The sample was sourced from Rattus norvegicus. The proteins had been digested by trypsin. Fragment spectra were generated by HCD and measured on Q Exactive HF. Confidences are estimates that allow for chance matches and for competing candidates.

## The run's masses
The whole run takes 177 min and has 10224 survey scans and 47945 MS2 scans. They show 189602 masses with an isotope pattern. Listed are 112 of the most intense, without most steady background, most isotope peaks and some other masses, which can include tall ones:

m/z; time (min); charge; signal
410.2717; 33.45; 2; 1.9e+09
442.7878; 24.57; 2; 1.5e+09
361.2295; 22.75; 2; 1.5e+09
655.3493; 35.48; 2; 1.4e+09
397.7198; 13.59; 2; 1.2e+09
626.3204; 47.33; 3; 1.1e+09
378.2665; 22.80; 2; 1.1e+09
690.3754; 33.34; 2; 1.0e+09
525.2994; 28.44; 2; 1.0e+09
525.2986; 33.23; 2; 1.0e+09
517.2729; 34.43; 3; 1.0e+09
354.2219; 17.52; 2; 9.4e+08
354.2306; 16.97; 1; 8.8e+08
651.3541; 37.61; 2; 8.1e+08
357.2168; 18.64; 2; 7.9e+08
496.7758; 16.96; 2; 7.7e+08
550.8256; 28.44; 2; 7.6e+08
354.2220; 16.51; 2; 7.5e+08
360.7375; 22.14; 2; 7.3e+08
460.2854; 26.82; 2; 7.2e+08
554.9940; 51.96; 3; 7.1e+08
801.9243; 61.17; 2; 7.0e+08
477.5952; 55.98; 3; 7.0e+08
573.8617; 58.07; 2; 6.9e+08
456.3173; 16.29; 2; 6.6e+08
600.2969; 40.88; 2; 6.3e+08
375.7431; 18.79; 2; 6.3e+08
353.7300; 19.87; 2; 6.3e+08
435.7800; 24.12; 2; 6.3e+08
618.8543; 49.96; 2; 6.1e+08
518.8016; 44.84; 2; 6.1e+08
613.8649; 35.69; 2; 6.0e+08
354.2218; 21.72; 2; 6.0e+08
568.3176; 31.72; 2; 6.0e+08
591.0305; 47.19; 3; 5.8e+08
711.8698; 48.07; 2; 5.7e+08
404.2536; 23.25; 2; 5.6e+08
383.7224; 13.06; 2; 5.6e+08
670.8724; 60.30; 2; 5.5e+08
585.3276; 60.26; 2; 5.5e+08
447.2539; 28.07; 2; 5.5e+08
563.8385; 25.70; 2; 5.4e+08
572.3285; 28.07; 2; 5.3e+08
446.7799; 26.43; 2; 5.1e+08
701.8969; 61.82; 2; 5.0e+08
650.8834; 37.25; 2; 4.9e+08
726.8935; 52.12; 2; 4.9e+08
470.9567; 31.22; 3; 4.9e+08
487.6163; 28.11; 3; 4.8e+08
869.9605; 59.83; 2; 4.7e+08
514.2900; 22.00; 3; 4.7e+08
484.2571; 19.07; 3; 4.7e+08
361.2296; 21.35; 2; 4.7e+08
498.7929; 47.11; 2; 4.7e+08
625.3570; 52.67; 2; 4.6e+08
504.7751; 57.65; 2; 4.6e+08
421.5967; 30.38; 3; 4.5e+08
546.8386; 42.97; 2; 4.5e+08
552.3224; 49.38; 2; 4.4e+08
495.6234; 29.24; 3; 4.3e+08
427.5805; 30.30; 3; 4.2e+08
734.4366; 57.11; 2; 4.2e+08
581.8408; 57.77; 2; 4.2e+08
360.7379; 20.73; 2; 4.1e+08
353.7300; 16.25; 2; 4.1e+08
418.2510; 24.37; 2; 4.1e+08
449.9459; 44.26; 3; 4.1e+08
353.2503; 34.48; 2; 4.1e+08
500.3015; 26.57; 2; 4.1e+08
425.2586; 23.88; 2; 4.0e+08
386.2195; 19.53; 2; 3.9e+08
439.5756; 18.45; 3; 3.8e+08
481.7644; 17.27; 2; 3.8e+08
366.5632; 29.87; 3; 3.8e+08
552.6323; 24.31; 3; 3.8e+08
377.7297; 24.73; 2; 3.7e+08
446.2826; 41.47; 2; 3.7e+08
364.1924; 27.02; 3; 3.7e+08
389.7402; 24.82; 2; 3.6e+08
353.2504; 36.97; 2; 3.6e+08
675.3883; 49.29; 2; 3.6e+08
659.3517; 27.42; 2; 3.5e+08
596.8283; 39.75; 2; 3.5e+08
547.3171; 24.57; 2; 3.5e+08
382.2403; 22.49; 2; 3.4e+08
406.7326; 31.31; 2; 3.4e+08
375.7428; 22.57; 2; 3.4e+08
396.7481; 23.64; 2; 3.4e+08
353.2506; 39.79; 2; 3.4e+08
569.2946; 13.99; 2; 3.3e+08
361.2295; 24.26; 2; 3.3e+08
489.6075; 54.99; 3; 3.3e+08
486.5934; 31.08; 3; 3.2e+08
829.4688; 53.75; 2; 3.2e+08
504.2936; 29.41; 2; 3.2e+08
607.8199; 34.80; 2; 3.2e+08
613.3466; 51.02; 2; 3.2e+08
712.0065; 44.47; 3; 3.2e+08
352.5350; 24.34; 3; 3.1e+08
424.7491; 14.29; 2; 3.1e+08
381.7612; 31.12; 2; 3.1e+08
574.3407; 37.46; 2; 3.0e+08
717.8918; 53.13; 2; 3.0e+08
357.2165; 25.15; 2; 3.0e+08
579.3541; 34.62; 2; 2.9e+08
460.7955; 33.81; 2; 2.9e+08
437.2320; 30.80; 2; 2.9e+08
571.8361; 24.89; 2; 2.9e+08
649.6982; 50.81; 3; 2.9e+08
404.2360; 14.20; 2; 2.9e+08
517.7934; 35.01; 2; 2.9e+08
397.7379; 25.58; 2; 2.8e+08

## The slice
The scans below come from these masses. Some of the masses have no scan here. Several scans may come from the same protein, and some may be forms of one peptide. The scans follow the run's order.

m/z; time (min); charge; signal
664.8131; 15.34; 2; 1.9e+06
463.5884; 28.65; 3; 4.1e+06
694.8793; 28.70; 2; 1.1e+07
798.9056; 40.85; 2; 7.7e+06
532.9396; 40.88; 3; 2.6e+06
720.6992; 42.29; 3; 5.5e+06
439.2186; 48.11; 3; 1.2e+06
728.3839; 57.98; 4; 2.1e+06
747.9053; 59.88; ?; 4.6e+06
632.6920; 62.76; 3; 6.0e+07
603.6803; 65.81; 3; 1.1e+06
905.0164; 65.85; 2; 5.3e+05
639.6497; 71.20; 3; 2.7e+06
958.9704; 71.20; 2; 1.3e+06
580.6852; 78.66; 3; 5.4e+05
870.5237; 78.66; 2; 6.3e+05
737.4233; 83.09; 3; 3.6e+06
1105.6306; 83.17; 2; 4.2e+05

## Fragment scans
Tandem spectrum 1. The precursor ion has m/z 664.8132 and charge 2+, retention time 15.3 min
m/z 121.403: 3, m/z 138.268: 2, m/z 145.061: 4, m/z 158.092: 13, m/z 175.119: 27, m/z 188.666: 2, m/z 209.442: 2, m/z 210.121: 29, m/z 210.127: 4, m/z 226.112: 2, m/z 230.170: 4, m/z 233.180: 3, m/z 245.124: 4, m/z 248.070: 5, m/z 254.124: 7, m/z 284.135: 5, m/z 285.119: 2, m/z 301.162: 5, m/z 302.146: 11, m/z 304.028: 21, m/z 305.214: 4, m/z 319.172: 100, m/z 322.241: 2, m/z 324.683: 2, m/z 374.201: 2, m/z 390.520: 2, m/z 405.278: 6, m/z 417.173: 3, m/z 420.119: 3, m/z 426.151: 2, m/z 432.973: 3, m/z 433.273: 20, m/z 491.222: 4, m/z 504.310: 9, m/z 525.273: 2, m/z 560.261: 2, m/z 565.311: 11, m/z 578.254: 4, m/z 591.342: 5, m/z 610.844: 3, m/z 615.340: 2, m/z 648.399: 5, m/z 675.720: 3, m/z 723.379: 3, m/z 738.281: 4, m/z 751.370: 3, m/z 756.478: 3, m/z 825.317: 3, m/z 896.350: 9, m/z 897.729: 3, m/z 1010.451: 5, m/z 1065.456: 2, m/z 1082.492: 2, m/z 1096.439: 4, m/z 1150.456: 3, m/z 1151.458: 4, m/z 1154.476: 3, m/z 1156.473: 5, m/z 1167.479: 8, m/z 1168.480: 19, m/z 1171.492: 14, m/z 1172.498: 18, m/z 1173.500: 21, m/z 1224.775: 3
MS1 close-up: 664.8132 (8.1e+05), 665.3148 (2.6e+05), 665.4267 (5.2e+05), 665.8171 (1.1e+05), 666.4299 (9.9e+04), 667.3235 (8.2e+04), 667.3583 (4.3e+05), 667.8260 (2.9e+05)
Best candidate: [+304.2071]-QASC[+57.0215]SGDGSR (confident, 99%)
Fragment matches:
SG internal	145.06
y1-NH3	158.09
y1	175.12
y2-NH3	245.12
SC[+57.0215] internal	248.07
y3-H2O	301.16
y3-NH3	302.15
cleaved tag	305.21
y3	319.17
a1	405.28
y4-NH3	417.17
C[+57.0215]SGD internal	420.12
b1	433.27
y5	491.22
b2	504.31
y6	578.25
b3	591.34
a4	723.38
y7	738.28
b4	751.37
y8	825.32
y9	896.35
b7	1010.45

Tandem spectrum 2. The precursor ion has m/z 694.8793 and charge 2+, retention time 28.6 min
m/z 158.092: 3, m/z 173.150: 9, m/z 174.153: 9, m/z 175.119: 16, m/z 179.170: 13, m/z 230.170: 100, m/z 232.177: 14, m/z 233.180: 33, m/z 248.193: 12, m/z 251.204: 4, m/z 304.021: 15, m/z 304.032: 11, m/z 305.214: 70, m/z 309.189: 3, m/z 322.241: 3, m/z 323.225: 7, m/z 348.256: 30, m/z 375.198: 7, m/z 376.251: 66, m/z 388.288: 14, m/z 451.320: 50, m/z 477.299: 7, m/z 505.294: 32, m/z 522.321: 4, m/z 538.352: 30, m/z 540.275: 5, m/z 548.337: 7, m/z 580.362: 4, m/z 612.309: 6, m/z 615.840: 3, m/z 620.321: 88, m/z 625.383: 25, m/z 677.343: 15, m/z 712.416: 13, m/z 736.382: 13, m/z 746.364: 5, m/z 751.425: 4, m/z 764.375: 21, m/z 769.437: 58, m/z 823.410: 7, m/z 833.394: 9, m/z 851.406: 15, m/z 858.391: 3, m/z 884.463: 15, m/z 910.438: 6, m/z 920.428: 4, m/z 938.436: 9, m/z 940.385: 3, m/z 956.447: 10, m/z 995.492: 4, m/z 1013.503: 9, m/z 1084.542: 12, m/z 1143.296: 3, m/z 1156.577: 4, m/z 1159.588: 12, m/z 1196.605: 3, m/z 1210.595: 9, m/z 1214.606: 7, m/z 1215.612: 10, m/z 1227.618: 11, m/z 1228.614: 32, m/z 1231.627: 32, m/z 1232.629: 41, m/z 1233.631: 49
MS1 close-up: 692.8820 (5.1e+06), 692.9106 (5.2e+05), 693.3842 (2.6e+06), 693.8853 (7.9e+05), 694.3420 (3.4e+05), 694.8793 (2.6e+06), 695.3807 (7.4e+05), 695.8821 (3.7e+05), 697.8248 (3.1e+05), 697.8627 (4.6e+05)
Best candidate: [+304.2071]-AEDGSSSK[+304.2071] (confident, 99%)
Fragment matches:
cleaved tag	305.21
a1	348.26
b1	376.25
y1	451.32
a2	477.30
b2	505.29
y2	538.35
b3	620.32
y3	625.38
b4	677.34
y4	712.42
a5	736.38
b5-H2O	746.36
y5-H2O	751.43
b5	764.38
y5	769.44
a6	823.41
b6-H2O	833.39
b6	851.41
y6	884.46
a7	910.44
b7-H2O	920.43
b7	938.44
y7-H2O	995.49
y7	1013.50

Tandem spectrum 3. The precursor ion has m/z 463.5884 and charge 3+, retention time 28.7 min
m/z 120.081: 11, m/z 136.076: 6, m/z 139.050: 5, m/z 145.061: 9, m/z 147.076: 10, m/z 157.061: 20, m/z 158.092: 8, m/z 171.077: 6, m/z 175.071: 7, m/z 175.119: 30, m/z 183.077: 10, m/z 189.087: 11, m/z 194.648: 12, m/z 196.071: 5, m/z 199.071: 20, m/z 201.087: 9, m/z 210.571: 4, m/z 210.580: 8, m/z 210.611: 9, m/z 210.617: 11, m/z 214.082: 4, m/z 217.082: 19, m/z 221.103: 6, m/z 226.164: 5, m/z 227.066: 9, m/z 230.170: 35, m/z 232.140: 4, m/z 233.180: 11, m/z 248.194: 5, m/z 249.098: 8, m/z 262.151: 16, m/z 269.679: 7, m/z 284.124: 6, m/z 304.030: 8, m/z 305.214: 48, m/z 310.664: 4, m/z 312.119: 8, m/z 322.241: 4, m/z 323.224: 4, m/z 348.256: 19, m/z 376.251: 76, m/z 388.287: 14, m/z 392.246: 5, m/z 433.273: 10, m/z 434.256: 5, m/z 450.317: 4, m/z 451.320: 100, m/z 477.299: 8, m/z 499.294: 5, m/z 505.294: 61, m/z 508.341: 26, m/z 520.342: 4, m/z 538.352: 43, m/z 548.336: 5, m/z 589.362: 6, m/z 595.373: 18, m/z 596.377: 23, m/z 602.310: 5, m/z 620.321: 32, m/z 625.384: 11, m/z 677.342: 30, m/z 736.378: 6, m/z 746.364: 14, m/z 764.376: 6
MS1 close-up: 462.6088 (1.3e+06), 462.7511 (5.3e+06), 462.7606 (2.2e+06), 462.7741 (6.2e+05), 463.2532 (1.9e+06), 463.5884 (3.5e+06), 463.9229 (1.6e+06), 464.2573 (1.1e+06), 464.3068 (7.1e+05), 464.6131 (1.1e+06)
Same neutral mass as scan 2, at another charge and at about the same time. Shared peaks include that scan's b1, b2, b3, b4, b5, y1, y2 and y3.
Best candidate: [+304.2071]-AEDGSSSK[+304.2071] (confident, 99%)
Fragment matches:
GS internal	145.06
SS-CO internal	147.08
SS-H2O internal	157.06
SS internal	175.07
y1²⁺	226.16
y2²⁺	269.68
cleaved tag	305.21
a1	348.26
b1	376.25
y1	451.32
a2	477.30
b2	505.29
y2-H2O	520.34
y2	538.35
b3-H2O	602.31
b3	620.32
y3	625.38
b4	677.34
a5	736.38
b5-H2O	746.36
b5	764.38

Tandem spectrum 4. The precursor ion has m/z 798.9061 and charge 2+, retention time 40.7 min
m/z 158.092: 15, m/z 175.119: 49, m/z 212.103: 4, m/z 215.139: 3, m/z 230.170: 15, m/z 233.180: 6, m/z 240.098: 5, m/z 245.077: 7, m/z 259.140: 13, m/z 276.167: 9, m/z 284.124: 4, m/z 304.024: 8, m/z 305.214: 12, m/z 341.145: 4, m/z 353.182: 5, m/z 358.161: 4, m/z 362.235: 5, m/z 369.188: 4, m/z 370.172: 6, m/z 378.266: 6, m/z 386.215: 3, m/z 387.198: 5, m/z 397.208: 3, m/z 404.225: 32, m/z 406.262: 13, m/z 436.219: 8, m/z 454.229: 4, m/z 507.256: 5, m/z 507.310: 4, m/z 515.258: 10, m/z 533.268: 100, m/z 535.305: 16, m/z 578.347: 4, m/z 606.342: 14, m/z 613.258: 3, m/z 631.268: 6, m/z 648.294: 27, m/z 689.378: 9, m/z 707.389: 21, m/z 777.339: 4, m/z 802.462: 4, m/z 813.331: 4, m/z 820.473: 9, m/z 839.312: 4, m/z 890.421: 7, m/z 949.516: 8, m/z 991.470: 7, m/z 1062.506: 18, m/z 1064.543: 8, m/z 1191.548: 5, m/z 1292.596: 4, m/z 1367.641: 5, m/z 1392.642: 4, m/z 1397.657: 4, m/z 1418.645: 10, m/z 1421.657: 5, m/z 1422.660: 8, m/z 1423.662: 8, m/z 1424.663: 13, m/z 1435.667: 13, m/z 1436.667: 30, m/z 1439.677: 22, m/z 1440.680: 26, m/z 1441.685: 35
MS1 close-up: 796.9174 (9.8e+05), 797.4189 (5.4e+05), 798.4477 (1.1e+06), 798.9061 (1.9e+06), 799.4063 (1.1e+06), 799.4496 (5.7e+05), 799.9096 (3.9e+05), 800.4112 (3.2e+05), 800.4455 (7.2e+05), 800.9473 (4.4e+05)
Best candidate: [+304.2071]-TEATLEDEQTR (confident, 99%)
Fragment matches:
y1-NH3	158.09
y1	175.12
TL internal	215.14
ED internal	245.08
y2-NH3	259.14
y2	276.17
cleaved tag	305.21
LED internal	358.16
a1	378.27
y3-H2O	386.22
y3-NH3	387.20
y3	404.23
b1	406.26
a2	507.31
y4-H2O	515.26
y4	533.27
b2	535.31
a3	578.35
b3	606.34
y5-NH3	631.27
y5	648.29
b4-H2O	689.38
b4	707.39
y6	777.34
b5-H2O	802.46
b5	820.47
y7	890.42
b6	949.52
y8	991.47
y9	1062.51
b7	1064.54
y10	1191.55

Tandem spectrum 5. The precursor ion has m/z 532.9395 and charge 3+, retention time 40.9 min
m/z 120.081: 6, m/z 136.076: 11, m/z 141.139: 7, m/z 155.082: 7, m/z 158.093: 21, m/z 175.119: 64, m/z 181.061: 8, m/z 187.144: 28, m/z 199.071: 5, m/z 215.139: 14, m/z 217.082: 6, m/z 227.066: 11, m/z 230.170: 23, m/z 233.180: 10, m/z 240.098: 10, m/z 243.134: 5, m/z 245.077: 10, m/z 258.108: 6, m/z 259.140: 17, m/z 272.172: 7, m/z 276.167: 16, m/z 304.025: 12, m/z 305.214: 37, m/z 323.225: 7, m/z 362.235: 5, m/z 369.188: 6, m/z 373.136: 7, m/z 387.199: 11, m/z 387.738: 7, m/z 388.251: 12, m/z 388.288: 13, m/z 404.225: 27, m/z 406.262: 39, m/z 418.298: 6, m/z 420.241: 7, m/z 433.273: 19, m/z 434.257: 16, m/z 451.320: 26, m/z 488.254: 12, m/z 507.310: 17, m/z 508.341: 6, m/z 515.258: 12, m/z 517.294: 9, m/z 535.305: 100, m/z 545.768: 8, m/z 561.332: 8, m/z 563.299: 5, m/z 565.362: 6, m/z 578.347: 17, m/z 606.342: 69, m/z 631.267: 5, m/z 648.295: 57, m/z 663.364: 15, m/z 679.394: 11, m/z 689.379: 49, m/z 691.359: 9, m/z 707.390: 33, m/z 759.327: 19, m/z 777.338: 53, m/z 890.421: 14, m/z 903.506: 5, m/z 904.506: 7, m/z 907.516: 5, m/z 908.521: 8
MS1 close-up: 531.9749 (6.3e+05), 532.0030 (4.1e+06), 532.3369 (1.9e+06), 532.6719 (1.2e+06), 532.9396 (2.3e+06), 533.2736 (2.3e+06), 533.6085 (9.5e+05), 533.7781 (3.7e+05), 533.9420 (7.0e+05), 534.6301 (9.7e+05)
Same neutral mass as scan 4, in a different charge state and at about the same time. The peaks in common include that scan's b3, b4, y1, y2, y3, y5, y6 and y7.
Best candidate: [+304.2071]-TEATLEDEQTR (confident, 99%)
Fragment matches:
y1-NH3	158.09
y1	175.12
TL-CO internal	187.14
TL internal	215.14
ED-CO internal	217.08
ED-H2O internal	227.07
EQ-H2O internal	240.10
LE internal	243.13
ED internal	245.08
EQ internal	258.11
y2-NH3	259.14
y2	276.17
cleaved tag	305.21
DEQ internal	373.14
y3-NH3	387.20
y3	404.23
b1	406.26
a2	507.31
y4-H2O	515.26
b2-H2O	517.29
b2	535.31
a3	578.35
b3	606.34
y5-NH3	631.27
y5	648.30
a4	679.39
b4-H2O	689.38
b4	707.39
y6-H2O	759.33
y6	777.34
y7	890.42

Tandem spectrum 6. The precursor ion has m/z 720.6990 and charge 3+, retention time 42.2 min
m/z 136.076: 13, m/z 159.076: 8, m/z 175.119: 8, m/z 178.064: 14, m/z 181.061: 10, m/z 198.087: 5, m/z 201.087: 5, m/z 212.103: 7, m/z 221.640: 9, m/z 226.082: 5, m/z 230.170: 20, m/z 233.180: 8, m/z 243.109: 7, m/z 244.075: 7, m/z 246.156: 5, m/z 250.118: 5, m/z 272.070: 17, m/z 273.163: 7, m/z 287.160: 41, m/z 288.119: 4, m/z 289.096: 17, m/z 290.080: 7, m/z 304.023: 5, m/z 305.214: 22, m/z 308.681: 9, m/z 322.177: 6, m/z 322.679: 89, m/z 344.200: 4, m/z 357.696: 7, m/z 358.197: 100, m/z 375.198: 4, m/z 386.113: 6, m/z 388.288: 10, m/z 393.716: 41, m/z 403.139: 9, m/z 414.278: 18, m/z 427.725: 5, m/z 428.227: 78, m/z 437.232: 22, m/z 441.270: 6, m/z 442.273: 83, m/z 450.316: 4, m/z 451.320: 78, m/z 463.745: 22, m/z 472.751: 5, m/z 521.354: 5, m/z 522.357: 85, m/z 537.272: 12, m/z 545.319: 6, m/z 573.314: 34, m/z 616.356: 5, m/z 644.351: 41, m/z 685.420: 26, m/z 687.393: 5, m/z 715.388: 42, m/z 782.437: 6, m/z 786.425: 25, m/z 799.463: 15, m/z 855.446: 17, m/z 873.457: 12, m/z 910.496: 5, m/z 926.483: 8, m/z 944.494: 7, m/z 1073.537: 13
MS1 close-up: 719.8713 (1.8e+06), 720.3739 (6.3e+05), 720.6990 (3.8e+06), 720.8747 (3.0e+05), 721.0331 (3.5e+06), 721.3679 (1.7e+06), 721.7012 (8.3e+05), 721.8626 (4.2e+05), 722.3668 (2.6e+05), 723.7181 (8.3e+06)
Best candidate: [+304.2071]-HMAAASAEC[+57.0215]QNYAK[+304.2071] (confident, 99%)
Fragment matches:
imm Y	136.08
AS internal	159.08
AE internal	201.09
b1²⁺	221.64
QN internal	243.11
EC[+57.0215]-H2O internal	272.07
b2²⁺	287.16
SAE internal	288.12
C[+57.0215]Q internal	289.10
EC[+57.0215] internal	290.08
cleaved tag	305.21
b3²⁺	322.68
b4²⁺	358.20
b5²⁺	393.72
C[+57.0215]QN internal	403.14
a1	414.28
b6-H2O²⁺	428.23
b6²⁺	437.23
b1	442.27
y1	451.32
b7-H2O²⁺	463.75
b7²⁺	472.75
y2	522.36
b8²⁺	537.27
a2	545.32
b2	573.31
a3	616.36
b3	644.35
y3	685.42
a4	687.39
b4	715.39
y4-NH3	782.44
b5	786.43
y4	799.46
b6-H2O	855.45
b6	873.46
y5-NH3	910.50
b7-H2O	926.48
b7	944.49
b8	1073.54

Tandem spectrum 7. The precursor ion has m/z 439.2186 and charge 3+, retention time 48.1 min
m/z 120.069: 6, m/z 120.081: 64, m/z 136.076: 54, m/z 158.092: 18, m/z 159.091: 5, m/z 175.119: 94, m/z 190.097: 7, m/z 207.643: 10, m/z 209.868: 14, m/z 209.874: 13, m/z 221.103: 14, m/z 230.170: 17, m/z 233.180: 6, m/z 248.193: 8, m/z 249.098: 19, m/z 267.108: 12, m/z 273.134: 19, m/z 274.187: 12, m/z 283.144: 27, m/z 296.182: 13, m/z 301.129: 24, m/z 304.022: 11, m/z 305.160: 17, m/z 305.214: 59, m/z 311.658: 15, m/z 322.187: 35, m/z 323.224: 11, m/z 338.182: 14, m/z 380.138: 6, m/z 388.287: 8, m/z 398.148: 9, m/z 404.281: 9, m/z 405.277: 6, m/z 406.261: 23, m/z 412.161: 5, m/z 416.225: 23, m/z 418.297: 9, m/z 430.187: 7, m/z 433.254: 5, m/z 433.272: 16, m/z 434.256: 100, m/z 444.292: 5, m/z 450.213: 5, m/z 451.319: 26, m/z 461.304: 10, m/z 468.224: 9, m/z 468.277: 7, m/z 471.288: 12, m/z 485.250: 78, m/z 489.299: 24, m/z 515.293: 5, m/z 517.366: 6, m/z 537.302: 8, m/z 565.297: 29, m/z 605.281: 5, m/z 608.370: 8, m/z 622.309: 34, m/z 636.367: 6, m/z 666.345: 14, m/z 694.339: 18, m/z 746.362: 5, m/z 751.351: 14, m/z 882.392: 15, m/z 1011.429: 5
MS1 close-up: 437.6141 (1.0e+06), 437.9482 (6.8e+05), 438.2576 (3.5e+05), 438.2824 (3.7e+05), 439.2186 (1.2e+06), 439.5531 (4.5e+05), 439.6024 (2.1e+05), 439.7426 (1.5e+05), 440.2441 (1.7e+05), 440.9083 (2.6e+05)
Best candidate: [+304.2071]-EMEHYFR (confident, 99%)
Fragment matches:
imm F	120.08
imm Y	136.08
y1-NH3	158.09
y1	175.12
EH-H2O internal	249.10
EH internal	267.11
HY-CO internal	273.13
HY internal	301.13
y2-NH3	305.16
cleaved tag	305.21
y4²⁺	311.66
y2	322.19
MEH-H2O internal	380.14
MEH internal	398.15
a1	406.26
b1	434.26
y3-NH3	468.22
y3	485.25
a2	537.30
b2	565.30
y4-NH3	605.28
y4	622.31
a3	666.35
b3	694.34
y5	751.35
y6	882.39

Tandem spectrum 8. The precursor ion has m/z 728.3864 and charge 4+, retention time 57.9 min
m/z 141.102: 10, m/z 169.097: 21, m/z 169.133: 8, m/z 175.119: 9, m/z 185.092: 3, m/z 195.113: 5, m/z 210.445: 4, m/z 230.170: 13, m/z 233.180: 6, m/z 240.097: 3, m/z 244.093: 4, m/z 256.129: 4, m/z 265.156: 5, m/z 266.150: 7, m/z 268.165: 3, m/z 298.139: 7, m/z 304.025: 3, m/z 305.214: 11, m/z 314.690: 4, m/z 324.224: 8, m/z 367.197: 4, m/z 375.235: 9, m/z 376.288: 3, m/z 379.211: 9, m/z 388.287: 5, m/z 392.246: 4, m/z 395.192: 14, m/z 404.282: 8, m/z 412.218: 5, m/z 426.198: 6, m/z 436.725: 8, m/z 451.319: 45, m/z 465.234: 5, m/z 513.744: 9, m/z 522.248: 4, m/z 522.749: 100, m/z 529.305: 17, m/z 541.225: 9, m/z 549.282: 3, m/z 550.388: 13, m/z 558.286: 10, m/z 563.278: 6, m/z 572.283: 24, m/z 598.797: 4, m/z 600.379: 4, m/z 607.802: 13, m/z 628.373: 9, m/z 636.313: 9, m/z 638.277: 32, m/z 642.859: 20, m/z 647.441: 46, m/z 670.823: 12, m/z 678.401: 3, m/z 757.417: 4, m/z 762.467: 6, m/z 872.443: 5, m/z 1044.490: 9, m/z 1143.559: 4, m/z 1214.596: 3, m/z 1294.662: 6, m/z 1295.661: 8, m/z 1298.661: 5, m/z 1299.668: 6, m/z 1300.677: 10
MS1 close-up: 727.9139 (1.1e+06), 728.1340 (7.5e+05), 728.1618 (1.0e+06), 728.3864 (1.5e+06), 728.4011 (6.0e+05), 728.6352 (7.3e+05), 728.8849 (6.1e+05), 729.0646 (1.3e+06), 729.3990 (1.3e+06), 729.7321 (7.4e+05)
Best candidate: [+304.2071]-SHVEDGDVAGSPAVPPAEQDPVK[+304.2071] via the M+1 peak (confident, 99%)
Fragment matches:
PA-CO internal	141.10
PA internal	169.10
SP internal	185.09
PP internal	195.11
QD internal	244.09
SPA internal	256.13
b2²⁺	265.16
PPA internal	266.15
PAV internal	268.17
PAE internal	298.14
cleaved tag	305.21
b3²⁺	314.69
y3²⁺	324.22
b4²⁺	379.21
b1	392.25
PPAE internal	395.19
PAEQ internal	426.20
b5²⁺	436.73
y1	451.32
b6²⁺	465.23
b7-H2O²⁺	513.74
b7²⁺	522.75
b2	529.31
PAEQD internal	541.23
y2	550.39
b8-H2O²⁺	563.28
b8²⁺	572.28
b9-H2O²⁺	598.80
a3	600.38
b9²⁺	607.80
b3	628.37
b10²⁺	636.31
PPAEQD internal	638.28
y9²⁺	642.86
y3	647.44
b11-H2O²⁺	670.82
b4	757.42
y4	762.47
b5	872.44
b7	1044.49
b8	1143.56
b9	1214.60

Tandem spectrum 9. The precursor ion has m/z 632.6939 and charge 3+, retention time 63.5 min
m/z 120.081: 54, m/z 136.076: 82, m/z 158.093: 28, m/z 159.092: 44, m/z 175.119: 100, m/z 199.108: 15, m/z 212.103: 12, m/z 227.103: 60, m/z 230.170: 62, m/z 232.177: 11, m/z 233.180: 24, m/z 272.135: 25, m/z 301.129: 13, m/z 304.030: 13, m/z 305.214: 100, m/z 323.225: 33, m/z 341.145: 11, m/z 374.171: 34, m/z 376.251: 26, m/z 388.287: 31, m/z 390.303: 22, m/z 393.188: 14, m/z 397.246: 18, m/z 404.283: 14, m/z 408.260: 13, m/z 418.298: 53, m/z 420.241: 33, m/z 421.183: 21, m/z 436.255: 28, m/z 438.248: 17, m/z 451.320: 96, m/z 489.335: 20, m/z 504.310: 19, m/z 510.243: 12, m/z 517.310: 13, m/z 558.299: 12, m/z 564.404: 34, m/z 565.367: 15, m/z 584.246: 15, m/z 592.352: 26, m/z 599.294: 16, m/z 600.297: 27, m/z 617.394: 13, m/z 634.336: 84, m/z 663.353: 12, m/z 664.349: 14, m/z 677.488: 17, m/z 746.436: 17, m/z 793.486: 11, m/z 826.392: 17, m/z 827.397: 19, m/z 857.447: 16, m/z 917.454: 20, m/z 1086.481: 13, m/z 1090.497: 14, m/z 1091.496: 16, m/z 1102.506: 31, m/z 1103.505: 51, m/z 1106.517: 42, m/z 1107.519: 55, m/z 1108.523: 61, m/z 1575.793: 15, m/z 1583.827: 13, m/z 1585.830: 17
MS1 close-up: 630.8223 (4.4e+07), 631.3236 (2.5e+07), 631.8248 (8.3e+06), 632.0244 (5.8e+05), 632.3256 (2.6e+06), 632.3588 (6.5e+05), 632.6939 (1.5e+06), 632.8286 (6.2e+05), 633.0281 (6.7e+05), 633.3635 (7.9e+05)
Best candidate: [+304.2071]-LAQELEDEK[+304.2071]GR (confident, 99%)
Fragment matches:
y1-NH3	158.09
y1	175.12
cleaved tag	305.21
a1	390.30
y4²⁺	397.25
b1	418.30
b2	489.34
b3	617.39
b4	746.44
y4	793.49

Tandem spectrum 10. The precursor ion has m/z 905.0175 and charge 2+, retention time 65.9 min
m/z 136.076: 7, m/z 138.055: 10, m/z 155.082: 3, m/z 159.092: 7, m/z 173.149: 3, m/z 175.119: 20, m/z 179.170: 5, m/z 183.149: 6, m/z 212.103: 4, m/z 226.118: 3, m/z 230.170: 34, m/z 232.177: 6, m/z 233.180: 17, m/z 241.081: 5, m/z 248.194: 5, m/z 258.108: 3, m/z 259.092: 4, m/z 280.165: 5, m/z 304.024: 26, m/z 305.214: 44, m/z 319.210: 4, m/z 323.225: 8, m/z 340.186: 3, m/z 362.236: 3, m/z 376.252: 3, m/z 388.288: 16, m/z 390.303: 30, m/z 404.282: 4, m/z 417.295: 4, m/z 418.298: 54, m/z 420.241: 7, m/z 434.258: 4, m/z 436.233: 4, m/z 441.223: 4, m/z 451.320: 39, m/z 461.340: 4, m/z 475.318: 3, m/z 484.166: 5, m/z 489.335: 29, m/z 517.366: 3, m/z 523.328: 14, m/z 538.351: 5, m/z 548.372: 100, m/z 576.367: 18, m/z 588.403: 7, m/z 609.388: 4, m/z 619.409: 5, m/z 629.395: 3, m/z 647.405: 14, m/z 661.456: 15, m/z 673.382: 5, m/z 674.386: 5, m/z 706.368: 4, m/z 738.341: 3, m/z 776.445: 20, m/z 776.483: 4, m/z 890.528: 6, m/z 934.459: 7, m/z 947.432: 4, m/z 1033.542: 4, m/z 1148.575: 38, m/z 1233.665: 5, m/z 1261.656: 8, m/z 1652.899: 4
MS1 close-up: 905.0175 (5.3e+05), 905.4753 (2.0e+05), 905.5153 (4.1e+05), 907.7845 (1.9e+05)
Best candidate: [+304.2071]-LASAEEQDLPK[+304.2071] (confident, 99%)
Fragment matches:
EE-H2O internal	241.08
EQ internal	258.11
EE internal	259.09
cleaved tag	305.21
a1	390.30
b1	418.30
y1	451.32
a2	461.34
b2	489.34
y2	548.37
b3	576.37
a4	619.41
b4-H2O	629.40
b4	647.41
y3	661.46
b5	776.45
y4	776.48
b7	1033.54
b8	1148.58
y8	1233.67
b9	1261.66

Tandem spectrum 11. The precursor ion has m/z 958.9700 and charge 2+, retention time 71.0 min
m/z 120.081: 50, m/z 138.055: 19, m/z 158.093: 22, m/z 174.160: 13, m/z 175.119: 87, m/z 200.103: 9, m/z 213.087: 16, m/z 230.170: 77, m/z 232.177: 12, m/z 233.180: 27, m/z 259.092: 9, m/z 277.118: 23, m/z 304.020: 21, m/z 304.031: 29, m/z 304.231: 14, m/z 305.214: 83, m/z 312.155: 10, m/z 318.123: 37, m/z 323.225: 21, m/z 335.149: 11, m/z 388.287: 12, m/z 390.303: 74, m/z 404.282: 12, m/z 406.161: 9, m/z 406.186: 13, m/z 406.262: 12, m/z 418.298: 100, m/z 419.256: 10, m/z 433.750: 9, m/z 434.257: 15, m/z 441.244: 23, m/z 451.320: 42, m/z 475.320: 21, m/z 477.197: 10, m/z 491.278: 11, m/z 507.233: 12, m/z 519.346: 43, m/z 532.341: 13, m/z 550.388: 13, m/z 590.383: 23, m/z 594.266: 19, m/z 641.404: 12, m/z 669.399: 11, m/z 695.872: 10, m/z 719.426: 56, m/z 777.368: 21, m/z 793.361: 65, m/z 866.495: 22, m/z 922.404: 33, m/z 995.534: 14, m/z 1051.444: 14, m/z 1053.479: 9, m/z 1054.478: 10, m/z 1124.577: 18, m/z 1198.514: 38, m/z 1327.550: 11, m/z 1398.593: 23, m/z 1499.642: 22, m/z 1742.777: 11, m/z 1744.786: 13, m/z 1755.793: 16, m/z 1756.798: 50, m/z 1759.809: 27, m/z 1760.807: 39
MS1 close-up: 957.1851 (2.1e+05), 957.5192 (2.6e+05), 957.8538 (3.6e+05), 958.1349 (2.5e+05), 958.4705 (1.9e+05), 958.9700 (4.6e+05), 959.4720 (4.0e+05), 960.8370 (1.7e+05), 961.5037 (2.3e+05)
Best candidate: [+304.2071]-LTAEFEEAQSTAC[+57.0215]R (confident, 99%)
Fragment matches:
imm F	120.08
y1-NH3	158.09
y1	175.12
AQ internal	200.10
EE internal	259.09
EF internal	277.12
cleaved tag	305.21
y2-NH3	318.12
y2	335.15
a1	390.30
EFE internal	406.16
y3	406.19
b1	418.30
AEFE internal	477.20
y4	507.23
b2	519.35
b3	590.38
y5	594.27
b4	719.43
y7	793.36
b5	866.50
y8	922.40
b6	995.53
y9	1051.44
b7	1124.58
y10	1198.51
y11	1327.55
y12	1398.59
y13	1499.64

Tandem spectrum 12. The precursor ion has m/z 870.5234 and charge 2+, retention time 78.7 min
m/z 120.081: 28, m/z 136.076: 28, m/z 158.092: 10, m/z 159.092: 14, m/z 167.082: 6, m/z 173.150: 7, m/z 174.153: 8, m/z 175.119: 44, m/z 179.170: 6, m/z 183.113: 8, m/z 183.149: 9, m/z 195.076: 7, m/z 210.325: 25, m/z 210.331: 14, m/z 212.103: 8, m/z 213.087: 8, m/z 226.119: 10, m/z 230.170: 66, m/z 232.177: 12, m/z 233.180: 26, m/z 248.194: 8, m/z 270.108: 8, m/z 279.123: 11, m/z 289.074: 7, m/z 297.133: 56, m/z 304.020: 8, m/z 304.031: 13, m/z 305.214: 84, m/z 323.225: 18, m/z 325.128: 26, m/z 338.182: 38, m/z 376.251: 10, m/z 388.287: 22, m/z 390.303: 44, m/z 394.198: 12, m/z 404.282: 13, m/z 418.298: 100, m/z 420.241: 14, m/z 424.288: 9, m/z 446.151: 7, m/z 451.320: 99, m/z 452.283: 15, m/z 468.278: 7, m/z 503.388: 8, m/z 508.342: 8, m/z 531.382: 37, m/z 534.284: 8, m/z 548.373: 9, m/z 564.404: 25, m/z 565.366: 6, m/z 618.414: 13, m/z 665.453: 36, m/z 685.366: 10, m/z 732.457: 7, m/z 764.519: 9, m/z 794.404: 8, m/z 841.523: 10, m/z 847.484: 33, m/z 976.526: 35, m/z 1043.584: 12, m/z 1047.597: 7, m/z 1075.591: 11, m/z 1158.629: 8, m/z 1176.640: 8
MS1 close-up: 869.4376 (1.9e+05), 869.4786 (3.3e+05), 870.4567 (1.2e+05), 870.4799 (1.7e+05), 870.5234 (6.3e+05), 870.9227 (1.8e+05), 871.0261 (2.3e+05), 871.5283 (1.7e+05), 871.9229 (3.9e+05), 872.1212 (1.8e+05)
Best candidate: [+304.2071]-LLSNDEVTIK[+304.2071] (confident, 99%)
Fragment matches:
cleaved tag	305.21
a1	390.30
b1	418.30
SNDE internal	446.15
y1	451.32
a2	503.39
b2	531.38
y2	564.40
b3	618.41
y3	665.45
b4	732.46
y4	764.52
b5	847.48
b6	976.53
a7	1047.60
b7	1075.59
b8-H2O	1158.63
b8	1176.64

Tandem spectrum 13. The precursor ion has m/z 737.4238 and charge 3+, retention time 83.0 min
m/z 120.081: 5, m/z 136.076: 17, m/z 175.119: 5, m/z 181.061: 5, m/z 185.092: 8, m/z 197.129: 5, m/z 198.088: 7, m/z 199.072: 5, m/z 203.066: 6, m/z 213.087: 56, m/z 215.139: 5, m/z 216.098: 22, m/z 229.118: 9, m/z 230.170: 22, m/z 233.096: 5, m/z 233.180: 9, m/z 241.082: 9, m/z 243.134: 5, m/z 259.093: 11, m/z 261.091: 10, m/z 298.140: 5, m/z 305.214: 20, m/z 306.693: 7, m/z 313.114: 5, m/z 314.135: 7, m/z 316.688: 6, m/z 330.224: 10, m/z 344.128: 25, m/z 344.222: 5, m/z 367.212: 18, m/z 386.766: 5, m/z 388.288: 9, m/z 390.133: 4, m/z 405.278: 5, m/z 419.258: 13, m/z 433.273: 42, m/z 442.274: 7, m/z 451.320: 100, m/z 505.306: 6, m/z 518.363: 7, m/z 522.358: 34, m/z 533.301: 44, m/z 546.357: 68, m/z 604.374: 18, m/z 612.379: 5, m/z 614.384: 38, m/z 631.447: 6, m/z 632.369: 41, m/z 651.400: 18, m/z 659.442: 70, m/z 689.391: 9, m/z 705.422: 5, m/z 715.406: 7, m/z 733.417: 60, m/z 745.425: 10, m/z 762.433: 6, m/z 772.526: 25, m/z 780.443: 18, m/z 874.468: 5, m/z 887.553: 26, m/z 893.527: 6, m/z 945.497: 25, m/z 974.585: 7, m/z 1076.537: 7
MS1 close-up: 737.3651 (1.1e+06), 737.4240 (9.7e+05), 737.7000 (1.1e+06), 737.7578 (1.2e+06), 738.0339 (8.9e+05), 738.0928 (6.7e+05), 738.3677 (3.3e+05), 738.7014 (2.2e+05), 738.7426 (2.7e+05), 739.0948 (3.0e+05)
Best candidate: [+304.2071]-QLLLDSQSQLEEAK[+304.2071] (confident, 99%)
Fragment matches:
SQ-H2O internal	198.09
DS internal	203.07
LE-CO internal	215.14
SQ internal	216.10
LD internal	229.12
EE-H2O internal	241.08
LE internal	243.13
EE internal	259.09
cleaved tag	305.21
a1	405.28
b1	433.27
y1	451.32
a2	518.36
y2	522.36
b2	546.36
a3	631.45
y3	651.40
b3	659.44
y4-H2O	762.43
b4	772.53
y4	780.44
b5	887.55
y5	893.53
b6	974.59
Probably co-isolated: [+304.2071]-NNVTPDMMEEMYK[+304.2071], charge 3, m/z 737.37; its peaks: b2 533.30, y2 614.38, b3 632.37, b4 733.42, y3 745.43, y4 874.47, b6 945.50, b7 1076.54

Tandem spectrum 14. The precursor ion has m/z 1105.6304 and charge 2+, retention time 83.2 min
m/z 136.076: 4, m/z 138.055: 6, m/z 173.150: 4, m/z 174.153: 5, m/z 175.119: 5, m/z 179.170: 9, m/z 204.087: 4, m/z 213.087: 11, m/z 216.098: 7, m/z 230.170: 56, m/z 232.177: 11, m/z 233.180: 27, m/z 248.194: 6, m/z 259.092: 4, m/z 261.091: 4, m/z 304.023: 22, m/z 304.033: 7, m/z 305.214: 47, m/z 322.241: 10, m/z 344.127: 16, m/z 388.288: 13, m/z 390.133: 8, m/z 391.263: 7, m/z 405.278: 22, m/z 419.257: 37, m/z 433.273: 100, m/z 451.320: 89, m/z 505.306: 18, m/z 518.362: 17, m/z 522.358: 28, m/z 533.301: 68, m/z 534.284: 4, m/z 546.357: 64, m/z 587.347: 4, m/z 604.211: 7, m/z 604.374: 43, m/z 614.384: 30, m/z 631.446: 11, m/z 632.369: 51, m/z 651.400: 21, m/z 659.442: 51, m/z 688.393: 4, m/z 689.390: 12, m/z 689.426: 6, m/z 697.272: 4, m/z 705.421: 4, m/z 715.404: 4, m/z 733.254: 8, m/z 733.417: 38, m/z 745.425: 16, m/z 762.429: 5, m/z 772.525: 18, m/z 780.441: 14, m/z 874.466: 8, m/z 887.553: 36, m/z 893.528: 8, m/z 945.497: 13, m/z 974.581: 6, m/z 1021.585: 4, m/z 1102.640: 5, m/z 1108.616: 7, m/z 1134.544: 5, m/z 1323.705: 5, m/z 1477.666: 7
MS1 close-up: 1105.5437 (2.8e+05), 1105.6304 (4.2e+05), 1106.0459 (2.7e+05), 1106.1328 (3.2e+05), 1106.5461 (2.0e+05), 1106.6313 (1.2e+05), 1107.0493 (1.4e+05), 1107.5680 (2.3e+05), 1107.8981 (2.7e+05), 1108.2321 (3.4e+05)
Same neutral mass as scan 13, at another charge and at about the same time. Shared peaks include that scan's b4, b5, b6, y1, y2, y3, y4 and y5.
Best candidate: [+304.2071]-QLLLDSQSQLEEAK[+304.2071] (confident, 99%)
Fragment matches:
SQ internal	216.10
EE internal	259.09
cleaved tag	305.21
a1	405.28
b1	433.27
y1	451.32
a2	518.36
y2	522.36
b2	546.36
a3	631.45
y3	651.40
b3	659.44
y4-H2O	762.43
b4	772.53
y4	780.44
b5	887.55
y5	893.53
b6	974.58
y6	1021.59
b7	1102.64
y7	1108.62
y9	1323.71
Probably co-isolated: [+304.2071]-NNVTPDMMEEMYK[+304.2071], charge 2, m/z 1105.54; its peaks: b2 533.30, y2 614.38, b3 632.37, b4 733.42, y3 745.43, y4 874.47, b6 945.50, y6 1134.54, y9 1477.67

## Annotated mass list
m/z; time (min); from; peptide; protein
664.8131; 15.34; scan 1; [+304.2071]-QASC[+57.0215]SGDGSR; Pgm3
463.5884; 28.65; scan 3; [+304.2071]-AEDGSSSK[+304.2071]; Rrbp1
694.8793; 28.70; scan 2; [+304.2071]-AEDGSSSK[+304.2071]; Rrbp1
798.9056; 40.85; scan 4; [+304.2071]-TEATLEDEQTR; Rrbp1
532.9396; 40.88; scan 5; [+304.2071]-TEATLEDEQTR; Rrbp1
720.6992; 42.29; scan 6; [+304.2071]-HMAAASAEC[+57.0215]QNYAK[+304.2071]; Rrbp1
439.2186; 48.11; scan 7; [+304.2071]-EMEHYFR; Pgm3
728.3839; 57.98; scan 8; [+304.2071]-SHVEDGDVAGSPAVPPAEQDPVK[+304.2071] via the M+1 peak; Rrbp1
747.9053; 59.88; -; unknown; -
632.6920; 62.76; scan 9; [+304.2071]-LAQELEDEK[+304.2071]GR; Pgm3
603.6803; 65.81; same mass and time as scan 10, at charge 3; [+304.2071]-LASAEEQDLPK[+304.2071]; Pgm3
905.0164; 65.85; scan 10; [+304.2071]-LASAEEQDLPK[+304.2071]; Pgm3
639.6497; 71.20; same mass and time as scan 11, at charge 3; [+304.2071]-LTAEFEEAQSTAC[+57.0215]R; Rrbp1
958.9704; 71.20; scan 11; [+304.2071]-LTAEFEEAQSTAC[+57.0215]R; Rrbp1
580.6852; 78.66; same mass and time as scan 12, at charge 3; [+304.2071]-LLSNDEVTIK[+304.2071]; Tfg
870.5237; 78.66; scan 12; [+304.2071]-LLSNDEVTIK[+304.2071]; Tfg
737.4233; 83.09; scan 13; [+304.2071]-QLLLDSQSQLEEAK[+304.2071]; Rrbp1
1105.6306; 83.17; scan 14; [+304.2071]-QLLLDSQSQLEEAK[+304.2071]; Rrbp1

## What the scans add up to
- Scans 1, 7, 9 and 10: 4 peptides of Phosphoacetylglucosamine mutase (Pgm3, A6I1U8). These scans cover residues 94-104, 197-206, 223-229 and 390-400 of its 552 residues.
- Scans 2, 3, 4, 5, 6, 8, 11, 13 and 14: 6 peptides of Ribosome-binding protein 1 (Rrbp1, F1M853). These scans cover residues 1255-1268, 1275-1288, 1310-1332, 1340-1350, 1354-1367 and 1441-1448 of its 1453 residues.